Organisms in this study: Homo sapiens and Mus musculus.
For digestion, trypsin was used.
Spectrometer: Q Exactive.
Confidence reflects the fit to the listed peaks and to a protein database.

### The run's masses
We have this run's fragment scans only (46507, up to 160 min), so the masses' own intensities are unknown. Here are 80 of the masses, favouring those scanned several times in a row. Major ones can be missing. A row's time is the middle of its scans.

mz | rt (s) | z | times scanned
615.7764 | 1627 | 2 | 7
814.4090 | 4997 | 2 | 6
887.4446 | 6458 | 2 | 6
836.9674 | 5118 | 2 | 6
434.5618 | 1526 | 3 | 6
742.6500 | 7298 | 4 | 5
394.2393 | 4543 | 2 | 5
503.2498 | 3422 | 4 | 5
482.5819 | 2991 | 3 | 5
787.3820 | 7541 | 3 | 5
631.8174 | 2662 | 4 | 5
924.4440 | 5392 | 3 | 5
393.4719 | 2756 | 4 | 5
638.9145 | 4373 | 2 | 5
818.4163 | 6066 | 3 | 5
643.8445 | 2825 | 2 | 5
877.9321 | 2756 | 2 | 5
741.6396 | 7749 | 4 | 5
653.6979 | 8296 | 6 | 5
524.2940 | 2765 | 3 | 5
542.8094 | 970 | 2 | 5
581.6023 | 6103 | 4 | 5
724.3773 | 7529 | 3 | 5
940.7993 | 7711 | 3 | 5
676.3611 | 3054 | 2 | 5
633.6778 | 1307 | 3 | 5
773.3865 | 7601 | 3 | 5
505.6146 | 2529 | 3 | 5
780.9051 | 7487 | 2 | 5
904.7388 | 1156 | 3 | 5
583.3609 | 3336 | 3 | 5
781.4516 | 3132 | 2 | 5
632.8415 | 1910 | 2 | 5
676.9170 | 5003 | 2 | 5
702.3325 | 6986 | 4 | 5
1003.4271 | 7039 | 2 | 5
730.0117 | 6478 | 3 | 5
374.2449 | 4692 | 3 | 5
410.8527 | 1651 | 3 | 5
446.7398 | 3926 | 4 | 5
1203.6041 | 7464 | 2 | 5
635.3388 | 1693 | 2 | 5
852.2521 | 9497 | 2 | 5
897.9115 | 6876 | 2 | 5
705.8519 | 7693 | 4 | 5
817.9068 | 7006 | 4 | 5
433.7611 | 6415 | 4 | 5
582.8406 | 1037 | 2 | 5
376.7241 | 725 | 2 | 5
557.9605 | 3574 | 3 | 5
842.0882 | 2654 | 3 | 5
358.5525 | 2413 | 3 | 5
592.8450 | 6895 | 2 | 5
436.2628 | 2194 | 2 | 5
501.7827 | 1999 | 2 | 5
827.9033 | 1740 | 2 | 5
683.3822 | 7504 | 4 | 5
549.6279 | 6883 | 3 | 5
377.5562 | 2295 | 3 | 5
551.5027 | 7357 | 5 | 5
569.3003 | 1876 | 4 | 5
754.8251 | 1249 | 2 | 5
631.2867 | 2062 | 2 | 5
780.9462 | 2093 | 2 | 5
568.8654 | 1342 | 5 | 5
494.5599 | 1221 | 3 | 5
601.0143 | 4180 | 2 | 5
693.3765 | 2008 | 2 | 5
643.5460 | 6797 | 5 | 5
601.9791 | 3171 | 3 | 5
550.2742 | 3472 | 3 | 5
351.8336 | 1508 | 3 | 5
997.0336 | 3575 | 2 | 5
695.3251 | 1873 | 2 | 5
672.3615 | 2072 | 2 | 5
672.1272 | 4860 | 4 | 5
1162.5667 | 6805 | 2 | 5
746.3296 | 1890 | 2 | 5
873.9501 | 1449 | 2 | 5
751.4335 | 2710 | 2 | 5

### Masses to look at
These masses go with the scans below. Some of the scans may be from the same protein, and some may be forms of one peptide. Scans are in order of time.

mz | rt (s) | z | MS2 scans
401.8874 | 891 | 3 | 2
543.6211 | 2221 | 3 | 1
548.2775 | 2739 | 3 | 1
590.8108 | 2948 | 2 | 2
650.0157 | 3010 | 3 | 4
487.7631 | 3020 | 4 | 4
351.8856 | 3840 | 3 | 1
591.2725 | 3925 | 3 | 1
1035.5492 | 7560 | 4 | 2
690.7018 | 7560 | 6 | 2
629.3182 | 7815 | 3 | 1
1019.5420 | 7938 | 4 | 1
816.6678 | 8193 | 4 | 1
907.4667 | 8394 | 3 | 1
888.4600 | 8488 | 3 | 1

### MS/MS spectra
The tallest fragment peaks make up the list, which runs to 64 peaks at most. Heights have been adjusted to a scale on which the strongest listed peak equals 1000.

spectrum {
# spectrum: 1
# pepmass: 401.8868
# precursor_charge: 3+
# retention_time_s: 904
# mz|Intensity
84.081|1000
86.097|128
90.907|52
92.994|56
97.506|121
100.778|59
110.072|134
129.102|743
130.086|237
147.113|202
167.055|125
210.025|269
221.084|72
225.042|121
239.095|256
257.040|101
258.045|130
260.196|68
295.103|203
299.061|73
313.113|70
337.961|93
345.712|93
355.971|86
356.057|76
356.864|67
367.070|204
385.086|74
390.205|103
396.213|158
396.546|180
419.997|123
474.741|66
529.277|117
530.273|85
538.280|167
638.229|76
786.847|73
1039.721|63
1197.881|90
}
ID: none found

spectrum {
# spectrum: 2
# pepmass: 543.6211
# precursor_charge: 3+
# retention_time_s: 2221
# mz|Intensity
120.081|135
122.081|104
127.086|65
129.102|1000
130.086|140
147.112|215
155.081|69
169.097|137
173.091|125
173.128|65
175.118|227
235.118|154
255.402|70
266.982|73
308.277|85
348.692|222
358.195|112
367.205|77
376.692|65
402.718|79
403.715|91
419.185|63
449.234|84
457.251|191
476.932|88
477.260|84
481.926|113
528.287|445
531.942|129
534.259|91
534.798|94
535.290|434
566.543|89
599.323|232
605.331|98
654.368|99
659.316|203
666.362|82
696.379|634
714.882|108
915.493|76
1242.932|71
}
ID: EAPHLEKQPAAGPQR
Certainty: 0.99
Protein: A-kinase-interacting protein 1 (AKIP1, Q9NQ31)
Assignments:
a2	173.091
y1	175.118
y7^2	348.692
y4	457.251
y5	528.287
y6	599.323
b6-H2O	659.316
y12^2	666.362
y7	696.379
y13^2	714.882

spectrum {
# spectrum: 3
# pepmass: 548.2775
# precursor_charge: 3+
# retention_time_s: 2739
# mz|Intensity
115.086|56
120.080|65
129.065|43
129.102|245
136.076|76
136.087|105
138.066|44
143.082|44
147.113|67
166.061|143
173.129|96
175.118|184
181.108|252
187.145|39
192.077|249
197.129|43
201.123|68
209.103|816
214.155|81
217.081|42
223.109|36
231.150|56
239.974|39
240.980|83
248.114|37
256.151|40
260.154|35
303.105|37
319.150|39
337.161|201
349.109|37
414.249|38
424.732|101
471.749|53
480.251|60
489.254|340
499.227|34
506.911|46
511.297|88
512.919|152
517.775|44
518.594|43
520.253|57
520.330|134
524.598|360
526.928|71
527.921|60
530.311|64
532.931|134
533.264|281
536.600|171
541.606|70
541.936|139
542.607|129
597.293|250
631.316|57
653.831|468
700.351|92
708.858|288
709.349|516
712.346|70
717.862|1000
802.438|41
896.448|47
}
ID: AHQITDESLESTRR
Certainty: 0.99
Protein: Synaptosomal-associated protein 23 (SNAP23, O00161)
Assignments:
internal-SL-CO	173.129
y1	175.118
a2	181.108
internal-SL	201.123
b2	209.103
internal-TD	217.081
y4^2	260.154
b3-H2O	319.150
b3	337.161
y7^2	424.732
y8-H2O^2	480.251
y8^2	489.254
y13^3	524.598
y10^2	597.293
y5-NH3	631.316
y11^2	653.831
y12-H2O^2	708.858
y12-NH3^2	709.349
y12^2	717.862

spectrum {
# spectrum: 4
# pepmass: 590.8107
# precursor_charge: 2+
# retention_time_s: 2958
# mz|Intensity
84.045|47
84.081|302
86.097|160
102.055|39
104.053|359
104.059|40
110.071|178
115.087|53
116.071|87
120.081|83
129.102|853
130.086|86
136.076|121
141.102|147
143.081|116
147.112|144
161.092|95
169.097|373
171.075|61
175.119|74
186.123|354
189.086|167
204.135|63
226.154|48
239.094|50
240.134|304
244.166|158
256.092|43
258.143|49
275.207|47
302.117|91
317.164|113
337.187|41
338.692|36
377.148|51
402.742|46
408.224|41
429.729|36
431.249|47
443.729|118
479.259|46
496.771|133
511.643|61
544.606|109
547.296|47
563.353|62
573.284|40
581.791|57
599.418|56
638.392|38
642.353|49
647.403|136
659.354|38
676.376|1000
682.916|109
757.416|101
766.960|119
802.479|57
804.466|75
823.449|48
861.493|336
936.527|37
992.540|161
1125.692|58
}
ID: STMGKPQRLY
Certainty: 0.99
Protein: Large ribosomal subunit protein uL1 (RPL10A, P62906)
Assignments:
immonium Q-NH3	84.045
immonium K-NH3	84.081
immonium L/I	86.097
immonium M	104.053
immonium Y	136.076
a2	161.092
b2-H2O	171.075
b2	189.086
b3-H2O	302.117
internal-MGK	317.164
y5^2	338.692
b4	377.148
y6^2	402.742
y7^2	431.249
b8^2	443.729
y8^2	496.771
y9^2	547.296
y5-NH3	659.354
y5	676.376
y6	804.466
y7	861.493
y8	992.540

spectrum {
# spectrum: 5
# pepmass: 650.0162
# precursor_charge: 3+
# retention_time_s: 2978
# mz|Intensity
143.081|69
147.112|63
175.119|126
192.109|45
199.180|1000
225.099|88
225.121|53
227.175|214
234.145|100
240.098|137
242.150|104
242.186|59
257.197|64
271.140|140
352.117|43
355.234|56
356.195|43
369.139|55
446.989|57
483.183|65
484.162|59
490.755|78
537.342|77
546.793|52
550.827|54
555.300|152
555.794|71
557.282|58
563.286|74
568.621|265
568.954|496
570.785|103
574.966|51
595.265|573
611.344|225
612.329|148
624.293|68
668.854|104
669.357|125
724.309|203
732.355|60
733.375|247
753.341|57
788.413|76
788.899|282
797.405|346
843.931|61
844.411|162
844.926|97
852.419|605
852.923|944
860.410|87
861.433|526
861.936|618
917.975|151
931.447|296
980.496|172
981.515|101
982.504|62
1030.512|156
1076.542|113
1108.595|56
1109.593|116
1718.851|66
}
ID: LIQQEDIKKKEPYC[Carbamidomethyl]R
Certainty: 0.99
Protein: L-2-hydroxyglutarate dehydrogenase, mitochondrial (L2HGDH, Q9H9P8)
Assignments:
y1	175.119
a2	199.180
b2	227.175
internal-IQ	242.150
internal-IK	242.186
internal-KK	257.197
b3	355.234
y7^2	490.755
y4	595.265
y9^2	611.344
b5	612.329
y10^2	668.854
y10^2 13C	669.357
y5	724.309
y11^2	733.375
y12-NH3^2	788.899
y12^2	797.405
y13-NH3^2	852.923
y13^2	861.433
y13^2 13C	861.936
y14^2	917.975
y7	980.496
y8	1108.595

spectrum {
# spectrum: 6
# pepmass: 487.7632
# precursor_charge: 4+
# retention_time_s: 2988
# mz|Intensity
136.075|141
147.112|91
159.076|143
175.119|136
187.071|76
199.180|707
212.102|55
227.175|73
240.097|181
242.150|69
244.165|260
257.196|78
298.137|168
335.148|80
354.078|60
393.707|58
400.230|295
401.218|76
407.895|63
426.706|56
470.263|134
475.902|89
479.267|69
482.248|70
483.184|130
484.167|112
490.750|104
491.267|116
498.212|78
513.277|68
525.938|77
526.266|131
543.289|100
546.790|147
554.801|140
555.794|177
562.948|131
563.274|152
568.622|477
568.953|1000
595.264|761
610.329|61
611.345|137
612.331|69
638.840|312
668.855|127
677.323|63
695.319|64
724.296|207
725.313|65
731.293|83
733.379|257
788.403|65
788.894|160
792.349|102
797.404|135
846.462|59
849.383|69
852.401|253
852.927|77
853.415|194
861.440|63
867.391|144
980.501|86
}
Same neutral mass as scan 5, in a different charge state and at about the same time. Shared peaks include that scan's y5, y7, y7^2, y9^2, y10^2, y11^2, y12^2 and y13^2.
ID: LIQQEDIKKKEPYC[Carbamidomethyl]R
Certainty: 0.99
Protein: L-2-hydroxyglutarate dehydrogenase, mitochondrial (L2HGDH, Q9H9P8)
Assignments:
immonium Y	136.075
y1	175.119
a2	199.180
b2	227.175
internal-IQ	242.150
internal-KK	257.196
y4^2	298.137
y2	335.148
y9^3	407.895
y6^2	426.706
y7-NH3^2	482.248
y7^2	490.750
y3	498.212
y8^2	554.801
y4	595.264
y9^2	611.345
b5	612.331
y10^2	668.855
y5	724.296
y11^2	733.379
y12-H2O^2	788.403
y12-NH3^2	788.894
y12^2	797.404
y6	852.401
y13-NH3^2	852.927
y13^2	861.440
y7	980.501

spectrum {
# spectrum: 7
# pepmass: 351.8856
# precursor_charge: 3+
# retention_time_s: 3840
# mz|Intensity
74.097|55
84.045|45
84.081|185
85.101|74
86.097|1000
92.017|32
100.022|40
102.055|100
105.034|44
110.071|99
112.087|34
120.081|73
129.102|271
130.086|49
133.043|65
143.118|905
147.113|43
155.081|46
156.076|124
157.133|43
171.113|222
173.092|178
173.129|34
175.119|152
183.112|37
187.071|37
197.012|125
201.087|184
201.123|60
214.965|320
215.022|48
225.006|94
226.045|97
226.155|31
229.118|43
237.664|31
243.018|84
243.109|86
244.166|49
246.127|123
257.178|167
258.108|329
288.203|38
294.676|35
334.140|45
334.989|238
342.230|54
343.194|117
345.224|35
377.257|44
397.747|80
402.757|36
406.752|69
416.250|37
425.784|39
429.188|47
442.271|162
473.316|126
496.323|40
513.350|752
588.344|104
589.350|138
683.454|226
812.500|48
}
ID: AVAEGIPKLR
Certainty: 0.99
Protein: Methylmalonyl-CoA mutase, mitochondrial (MMUT, P22033)
Assignments:
immonium E-H2O	84.045
immonium K-NH3	84.081
immonium L/I	86.097
immonium E	102.055
immonium R-NH3	112.087
a2	143.118
b2	171.113
internal-AE-CO	173.092
y1	175.119
internal-EG	187.071
internal-AE	201.087
internal-PK	226.155
y4^2	257.178
internal-AEG	258.108
y2	288.203
y6^2	342.230
y7-H2O^2	397.747
y7^2	406.752
y8^2	442.271
y4-NH3	496.323
y4	513.350
y6	683.454
y7	812.500

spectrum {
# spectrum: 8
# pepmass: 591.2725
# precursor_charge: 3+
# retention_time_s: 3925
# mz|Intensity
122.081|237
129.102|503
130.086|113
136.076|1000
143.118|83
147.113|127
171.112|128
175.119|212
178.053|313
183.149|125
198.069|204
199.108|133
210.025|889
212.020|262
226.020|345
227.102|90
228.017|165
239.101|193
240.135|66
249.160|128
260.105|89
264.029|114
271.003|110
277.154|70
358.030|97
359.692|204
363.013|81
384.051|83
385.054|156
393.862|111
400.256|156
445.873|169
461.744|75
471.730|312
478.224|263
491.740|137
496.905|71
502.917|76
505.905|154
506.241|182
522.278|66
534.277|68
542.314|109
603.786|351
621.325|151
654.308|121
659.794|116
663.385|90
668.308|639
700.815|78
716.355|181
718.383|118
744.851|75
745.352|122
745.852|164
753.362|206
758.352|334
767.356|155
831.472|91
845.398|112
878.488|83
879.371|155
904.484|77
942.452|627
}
ID: none found
Several fragments fit a peptide of similar m/z: YLKSEPIPESNDGPVK [z=3] - y1 147.113, b2 277.154, y4 400.256, b5 621.325, y7 716.355, y8 845.398, y9 942.452

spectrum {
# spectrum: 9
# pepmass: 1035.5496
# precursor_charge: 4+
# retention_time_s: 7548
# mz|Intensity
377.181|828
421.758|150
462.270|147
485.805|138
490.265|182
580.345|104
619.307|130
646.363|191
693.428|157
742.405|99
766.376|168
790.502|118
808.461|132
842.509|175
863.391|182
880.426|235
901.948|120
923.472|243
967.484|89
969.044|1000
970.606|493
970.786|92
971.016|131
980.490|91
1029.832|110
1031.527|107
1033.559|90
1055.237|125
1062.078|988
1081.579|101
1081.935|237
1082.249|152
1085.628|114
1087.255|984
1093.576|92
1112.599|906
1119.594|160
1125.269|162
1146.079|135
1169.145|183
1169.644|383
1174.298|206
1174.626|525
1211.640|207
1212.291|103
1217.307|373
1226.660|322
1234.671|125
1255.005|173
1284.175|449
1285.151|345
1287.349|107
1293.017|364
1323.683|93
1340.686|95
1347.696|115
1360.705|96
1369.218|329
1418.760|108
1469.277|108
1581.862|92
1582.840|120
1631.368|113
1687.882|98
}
ID: VYNIEFNPPKTVGIDDLTGEPLIQREDDKPETVIKR
Certainty: 0.99
Protein: GTP:AMP phosphotransferase AK3, mitochondrial (AK3, Q9UIJ7)
Assignments:
b3	377.181
y7^2	421.758
a4	462.270
y8^2	485.805
b4	490.265
internal-PPKTVG	580.345
b5	619.307
y16^3	646.363
b6	766.376
y7	842.509
b7-NH3	863.391
b7	880.426
b16^2	901.948
y16^2	969.044
y8	970.606
y17^2	1033.559
y18^2	1062.078
y9	1085.628
y29^3	1087.255
y19^2	1112.599
y30^3	1125.269
y20^2	1169.145
y20^2 13C	1169.644
y31^3	1174.298
y31^3 13C	1174.626
y32^3	1217.307
y21^2	1226.660
y33^3	1255.005
y22^2	1284.175
y34^3	1293.017
y24-NH3^2	1360.705
y24^2	1369.218
y25^2	1418.760
y26^2	1469.277
y28^2	1581.862
b15	1687.882

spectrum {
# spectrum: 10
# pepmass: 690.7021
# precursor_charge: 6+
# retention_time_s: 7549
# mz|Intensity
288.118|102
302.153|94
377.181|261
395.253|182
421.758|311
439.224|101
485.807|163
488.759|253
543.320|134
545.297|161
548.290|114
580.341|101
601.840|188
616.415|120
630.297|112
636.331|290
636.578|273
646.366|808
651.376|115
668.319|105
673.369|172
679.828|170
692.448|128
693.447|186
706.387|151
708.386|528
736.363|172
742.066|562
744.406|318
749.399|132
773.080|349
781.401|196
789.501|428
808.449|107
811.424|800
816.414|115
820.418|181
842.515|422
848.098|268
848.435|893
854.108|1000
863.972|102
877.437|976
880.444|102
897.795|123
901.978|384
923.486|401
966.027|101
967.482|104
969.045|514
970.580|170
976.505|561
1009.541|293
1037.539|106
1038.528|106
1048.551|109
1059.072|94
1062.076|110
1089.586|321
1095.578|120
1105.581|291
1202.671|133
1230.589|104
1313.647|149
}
The same neutral mass as scan 9, at another charge and at about the same time. Shared peaks include scan 9's b3, y7, y7^2, y8^2, y16^2, y16^3 and y18^2.
ID: VYNIEFNPPKTVGIDDLTGEPLIQREDDKPETVIKR
Certainty: 0.90
Protein: GTP:AMP phosphotransferase AK3, mitochondrial (AK3, Q9UIJ7)
Assignments:
internal-TGE	288.118
b3	377.181
y7^2	421.758
y8^2	485.807
y9^2	543.320
internal-PPKTVG	580.341
y5	616.415
y16^3	646.366
y18^3	708.386
y19^3	742.066
y7	842.515
y14^2	863.972
y16^2	969.045
b19^2	1037.539
y18^2	1062.076
Apparently also in the isolation window: AMQDAEVSKSDIGEVILVGGMTRMPK [z=4] - y7 820.418, y8 877.437, y9 976.505, y10 1089.586, y11 1202.671

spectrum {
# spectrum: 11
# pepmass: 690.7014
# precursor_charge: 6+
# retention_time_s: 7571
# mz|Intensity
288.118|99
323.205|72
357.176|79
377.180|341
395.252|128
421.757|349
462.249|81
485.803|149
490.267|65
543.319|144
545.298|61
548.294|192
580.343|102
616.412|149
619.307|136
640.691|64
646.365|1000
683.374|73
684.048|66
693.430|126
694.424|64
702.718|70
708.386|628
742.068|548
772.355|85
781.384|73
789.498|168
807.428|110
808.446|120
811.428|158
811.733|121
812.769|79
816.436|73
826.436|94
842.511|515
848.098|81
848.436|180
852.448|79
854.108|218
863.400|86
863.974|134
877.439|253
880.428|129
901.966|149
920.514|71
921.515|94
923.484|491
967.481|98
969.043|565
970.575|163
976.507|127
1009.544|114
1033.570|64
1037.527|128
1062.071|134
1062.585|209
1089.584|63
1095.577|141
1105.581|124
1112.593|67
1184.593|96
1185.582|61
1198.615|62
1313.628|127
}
Same precursor as scan 10 and at about the same time. Recurring here: that scan's y8^2, y9^2, y14^2, y16^2, y16^3, y18^2, y18^3 and y19^3.
ID: VYNIEFNPPKTVGIDDLTGEPLIQREDDKPETVIKR
Certainty: 0.90
Protein: GTP:AMP phosphotransferase AK3, mitochondrial (AK3, Q9UIJ7)
Assignments:
internal-TGE	288.118
internal-PPK	323.205
internal-NIE	357.176
b3	377.180
y7^2	421.757
y8^2	485.803
b4	490.267
y9^2	543.319
internal-PPKTVG	580.343
y5	616.412
b5	619.307
y16^3	646.365
y18^3	708.386
y19^3	742.068
y13^2	807.428
y7	842.511
b7-NH3	863.400
y14^2	863.974
b7	880.428
b16^2	901.966
y15^2	920.514
y16^2	969.043
y17^2	1033.570
b19^2	1037.527
y18^2	1062.071
y19^2	1112.593
b10-H2O	1184.593
b10-NH3	1185.582
b22-NH3^2	1198.615

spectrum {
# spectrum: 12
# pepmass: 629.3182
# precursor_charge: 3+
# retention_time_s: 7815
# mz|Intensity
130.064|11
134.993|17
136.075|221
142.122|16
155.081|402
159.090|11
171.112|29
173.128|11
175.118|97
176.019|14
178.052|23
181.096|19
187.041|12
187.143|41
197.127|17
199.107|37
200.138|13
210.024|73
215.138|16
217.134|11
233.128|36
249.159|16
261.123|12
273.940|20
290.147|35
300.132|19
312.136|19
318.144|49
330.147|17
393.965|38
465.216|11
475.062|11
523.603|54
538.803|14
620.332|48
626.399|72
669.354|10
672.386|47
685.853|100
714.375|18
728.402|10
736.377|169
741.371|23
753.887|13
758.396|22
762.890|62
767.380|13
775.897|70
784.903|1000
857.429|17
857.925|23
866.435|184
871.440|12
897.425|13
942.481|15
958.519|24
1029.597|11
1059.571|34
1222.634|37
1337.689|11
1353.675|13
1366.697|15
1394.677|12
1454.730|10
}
ID: GPYPTMYTFRPWTIR
Certainty: 0.99
Protein: Methylmalonyl-CoA mutase, mitochondrial (MMUT, P22033)
Assignments:
immonium Y	136.075
b2	155.081
immonium W	159.090
internal-PT-CO	171.112
y1	175.118
internal-PT-H2O	181.096
internal-TI-CO	187.143
internal-TI-H2O	197.127
internal-PT	199.107
internal-TI	215.138
internal-PY-CO	233.128
internal-PY	261.123
a3	290.147
b3-H2O	300.132
internal-PTM-H2O	312.136
b3	318.144
internal-PTM	330.147
y12^3	523.603
y8^2	538.803
y9^2	620.332
y5	672.386
y10^2	685.853
y11^2	736.377
y12-H2O^2	775.897
y12^2	784.903
y13-H2O^2	857.429
y13-NH3^2	857.925
y13^2	866.435
y7-NH3	958.519
y8-NH3	1059.571
y9-NH3	1222.634
y10-NH3	1353.675
y11-NH3	1454.730

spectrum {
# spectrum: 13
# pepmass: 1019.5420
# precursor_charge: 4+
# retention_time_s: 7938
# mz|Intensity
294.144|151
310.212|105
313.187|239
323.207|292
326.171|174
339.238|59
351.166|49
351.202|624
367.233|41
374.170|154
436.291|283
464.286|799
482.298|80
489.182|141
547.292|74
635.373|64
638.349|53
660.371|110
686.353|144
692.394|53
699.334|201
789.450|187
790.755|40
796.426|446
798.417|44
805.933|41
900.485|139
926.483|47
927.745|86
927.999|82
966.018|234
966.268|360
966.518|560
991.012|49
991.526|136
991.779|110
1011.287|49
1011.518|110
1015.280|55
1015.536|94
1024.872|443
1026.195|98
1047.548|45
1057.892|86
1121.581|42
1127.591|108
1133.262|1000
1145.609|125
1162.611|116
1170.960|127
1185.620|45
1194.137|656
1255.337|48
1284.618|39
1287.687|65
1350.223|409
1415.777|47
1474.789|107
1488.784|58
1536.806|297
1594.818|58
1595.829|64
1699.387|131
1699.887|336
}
ID: [Acetyl]-ATPGPVIPEVPFEPSKPPVIEGLSPTVYRNPESFKEK
Certainty: 0.90
Protein: HIG1 domain family member 2A, mitochondrial (HIGD2A, Q9BW72)
Assignments:
b3-H2O	294.144
internal-PVI	310.212
internal-PSK	313.187
internal-KPP	323.207
internal-PEV	326.171
b4-H2O	351.166
internal-PGPV	351.202
internal-GPVI	367.233
internal-PFE	374.170
internal-PGPVI	464.286
b6-H2O	547.292
internal-PVIPEV	635.373
y5	638.349
b7-H2O	660.371
internal-PFEPSK	686.353
internal-PEVPFE	699.334
y21^3	796.426
y24^3	900.485
y16^2	926.483
y35^4	966.018
y35^4 13C	966.268
y35^4 13C2	966.518
y17^2	991.012
b19^2	991.526
precursor-NH3^4	1015.280
precursor-NH3^4 13C	1015.536
y27^3	1024.872
y18^2	1047.548
y28^3	1057.892
y30^3	1133.262
y20^2	1145.609
y31^3	1170.960
y21-NH3^2	1185.620
y21^2	1194.137
y34^3	1255.337
y35^3	1287.687
y24^2	1350.223
y27^2	1536.806
y13	1594.818
y13 13C	1595.829
y30^2	1699.387
y30^2 13C	1699.887

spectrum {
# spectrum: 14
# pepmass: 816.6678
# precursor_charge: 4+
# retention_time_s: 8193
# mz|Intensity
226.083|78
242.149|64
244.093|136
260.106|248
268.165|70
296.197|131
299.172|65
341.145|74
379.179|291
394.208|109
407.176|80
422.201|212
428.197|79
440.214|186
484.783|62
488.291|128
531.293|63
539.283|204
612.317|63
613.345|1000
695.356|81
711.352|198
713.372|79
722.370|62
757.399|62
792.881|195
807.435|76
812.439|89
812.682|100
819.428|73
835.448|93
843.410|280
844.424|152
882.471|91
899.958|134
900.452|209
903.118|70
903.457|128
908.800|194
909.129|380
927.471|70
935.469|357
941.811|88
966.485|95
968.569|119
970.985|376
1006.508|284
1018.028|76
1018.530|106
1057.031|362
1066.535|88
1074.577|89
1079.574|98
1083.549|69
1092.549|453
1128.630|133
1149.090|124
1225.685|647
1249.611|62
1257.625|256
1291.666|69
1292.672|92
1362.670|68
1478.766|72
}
ID: ENPVVPIGC[Carbamidomethyl]LATAAALTYGLYSFHRGNSQR selected as M+1
Certainty: 0.99
Protein: HIG1 domain family member 2A, mitochondrial (HIGD2A, Q9BW72)
Assignments:
b2-H2O	226.083
b2	244.093
internal-PIG	268.165
internal-PVV	296.197
b3	341.145
b4-H2O	422.201
internal-PIGC[Carbamidomethyl]	428.197
b4	440.214
b5	539.283
internal-PIGC[Carbamidomethyl]LA	612.317
y12^2	711.352
y13^2	792.881
y14^2	843.410
y15^2	899.958
y15^2 13C	900.452
y25^3	908.800
y25^3 13C	909.129
y16^2	935.469
y26^3	941.811
b9	966.485
y17^2	970.985
y18^2	1006.508
y19^2	1057.031
b10	1079.574
y20-H2O^2	1083.549
y20^2	1092.549
y21^2	1149.090
y23^2	1257.625
y25^2	1362.670

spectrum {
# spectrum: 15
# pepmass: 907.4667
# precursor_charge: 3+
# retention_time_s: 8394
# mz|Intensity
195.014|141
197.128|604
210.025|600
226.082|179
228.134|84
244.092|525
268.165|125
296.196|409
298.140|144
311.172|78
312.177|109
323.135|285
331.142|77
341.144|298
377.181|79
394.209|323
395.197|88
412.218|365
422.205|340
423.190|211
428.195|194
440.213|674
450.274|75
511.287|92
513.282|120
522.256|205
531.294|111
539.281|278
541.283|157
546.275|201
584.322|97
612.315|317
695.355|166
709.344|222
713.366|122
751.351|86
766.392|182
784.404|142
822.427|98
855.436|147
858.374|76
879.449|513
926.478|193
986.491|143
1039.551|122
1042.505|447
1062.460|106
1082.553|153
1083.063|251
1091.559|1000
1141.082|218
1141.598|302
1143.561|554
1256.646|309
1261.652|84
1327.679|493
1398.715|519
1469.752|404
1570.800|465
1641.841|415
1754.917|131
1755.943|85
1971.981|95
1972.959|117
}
ID: ENPVVPIGC[Carbamidomethyl]LATAAALTYGLYSFHR
Certainty: 0.99
Protein: HIG1 domain family member 2A, mitochondrial (HIGD2A, Q9BW72)
Assignments:
internal-PV	197.128
b2-H2O	226.082
b2	244.092
internal-PIG	268.165
internal-PVV	296.196
internal-NPV	311.172
y2	312.177
b3-H2O	323.135
internal-IGC[Carbamidomethyl]	331.142
b3	341.144
a4	412.218
b4-H2O	422.205
b4-NH3	423.190
internal-PIGC[Carbamidomethyl]	428.195
b4	440.213
a5	511.287
b5-NH3	522.256
b5	539.281
internal-PIGC[Carbamidomethyl]L	541.283
y4	546.275
internal-PIGC[Carbamidomethyl]LA	612.315
y5	709.344
y6	822.427
y7	879.449
y18^2	986.491
y8	1042.505
y20-H2O^2	1082.553
y20-NH3^2	1083.063
y20^2	1091.559
y21^2	1141.082
y9	1143.561
y10	1256.646
y11	1327.679
y12	1398.715
y13	1469.752
y14	1570.800
y15	1641.841
y16	1754.917
y18	1971.981

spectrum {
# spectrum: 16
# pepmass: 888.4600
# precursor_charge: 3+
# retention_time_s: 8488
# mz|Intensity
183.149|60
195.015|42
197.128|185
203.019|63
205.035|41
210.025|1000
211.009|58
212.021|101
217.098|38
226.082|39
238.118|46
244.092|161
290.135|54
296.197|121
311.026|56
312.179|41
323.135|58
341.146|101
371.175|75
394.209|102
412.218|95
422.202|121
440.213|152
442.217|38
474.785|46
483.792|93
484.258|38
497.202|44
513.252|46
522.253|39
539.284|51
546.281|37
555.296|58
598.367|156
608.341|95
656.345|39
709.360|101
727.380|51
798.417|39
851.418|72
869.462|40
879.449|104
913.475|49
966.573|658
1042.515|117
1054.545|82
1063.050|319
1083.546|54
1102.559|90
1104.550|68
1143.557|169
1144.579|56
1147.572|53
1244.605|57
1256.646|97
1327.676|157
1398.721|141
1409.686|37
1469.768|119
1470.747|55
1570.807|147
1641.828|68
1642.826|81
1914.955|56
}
Relative to scan 15, the neutral mass is about 57.02 Da lighter. Recurring here: that scan's y8, y9, y10, y11, y12, y13, y14 and y15. Shifted by that mass, divided by the ion's charge: scan 15's y18 to 1914.955, y20^2 to 1063.050.
ID: ENPVVPIGCLATAAALTYGLYSFHR
Certainty: 0.99
Protein: HIG1 domain family member 2A, mitochondrial (HIGD2A, Q9BW72)
Assignments:
b2-H2O	226.082
b2	244.092
internal-PVV	296.197
y2	312.179
b3-H2O	323.135
b3	341.146
internal-PIGC	371.175
a4	412.218
b4-H2O	422.202
b4	440.213
y3-NH3	442.217
internal-PIGCL	484.258
y8-NH3^2	513.252
b5-NH3	522.253
b5	539.284
y4	546.281
internal-PIGCLA	555.296
y16-NH3^2	869.462
y7	879.449
y8	1042.515
y20-NH3^2	1054.545
y20^2	1063.050
y9	1143.557
y10	1256.646
y11	1327.676
y12	1398.721
y13	1469.768
y14	1570.807
y15	1641.828
y15 13C	1642.826
y18	1914.955

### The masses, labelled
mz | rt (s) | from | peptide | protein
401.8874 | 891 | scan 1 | not assigned | -
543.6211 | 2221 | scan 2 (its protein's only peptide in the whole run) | EAPHLEKQPAAGPQR | AKIP1 (rests on one peptide)
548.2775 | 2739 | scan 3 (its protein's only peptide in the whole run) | AHQITDESLESTRR | SNAP23 (rests on one peptide)
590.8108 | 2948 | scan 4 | STMGKPQRLY | RPL10A
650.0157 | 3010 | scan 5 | LIQQEDIKKKEPYC[Carbamidomethyl]R | L2HGDH
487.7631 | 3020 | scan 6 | LIQQEDIKKKEPYC[Carbamidomethyl]R | L2HGDH
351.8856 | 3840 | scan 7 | AVAEGIPKLR | MMUT
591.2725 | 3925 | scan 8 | not assigned | -
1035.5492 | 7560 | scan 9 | VYNIEFNPPKTVGIDDLTGEPLIQREDDKPETVIKR | AK3
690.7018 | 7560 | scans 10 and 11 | VYNIEFNPPKTVGIDDLTGEPLIQREDDKPETVIKR | AK3
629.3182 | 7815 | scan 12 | GPYPTMYTFRPWTIR | MMUT
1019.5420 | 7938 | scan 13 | [Acetyl]-ATPGPVIPEVPFEPSKPPVIEGLSPTVYRNPESFKEK | HIGD2A
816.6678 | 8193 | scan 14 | ENPVVPIGC[Carbamidomethyl]LATAAALTYGLYSFHRGNSQR selected as M+1 | HIGD2A
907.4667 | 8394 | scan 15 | ENPVVPIGC[Carbamidomethyl]LATAAALTYGLYSFHR | HIGD2A
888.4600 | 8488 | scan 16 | ENPVVPIGCLATAAALTYGLYSFHR | HIGD2A

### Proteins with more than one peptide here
- Scans 7 and 12: 2 peptides of Methylmalonyl-CoA mutase, mitochondrial (MMUT, P22033). These scans cover residues 94-108 and 458-467 of its 750 residues.
- Scans 13, 14, 15 and 16: 3 peptides of HIG1 domain family member 2A, mitochondrial (HIGD2A, Q9BW72). These scans cover residues 2-38 and 45-74 of its 106 residues.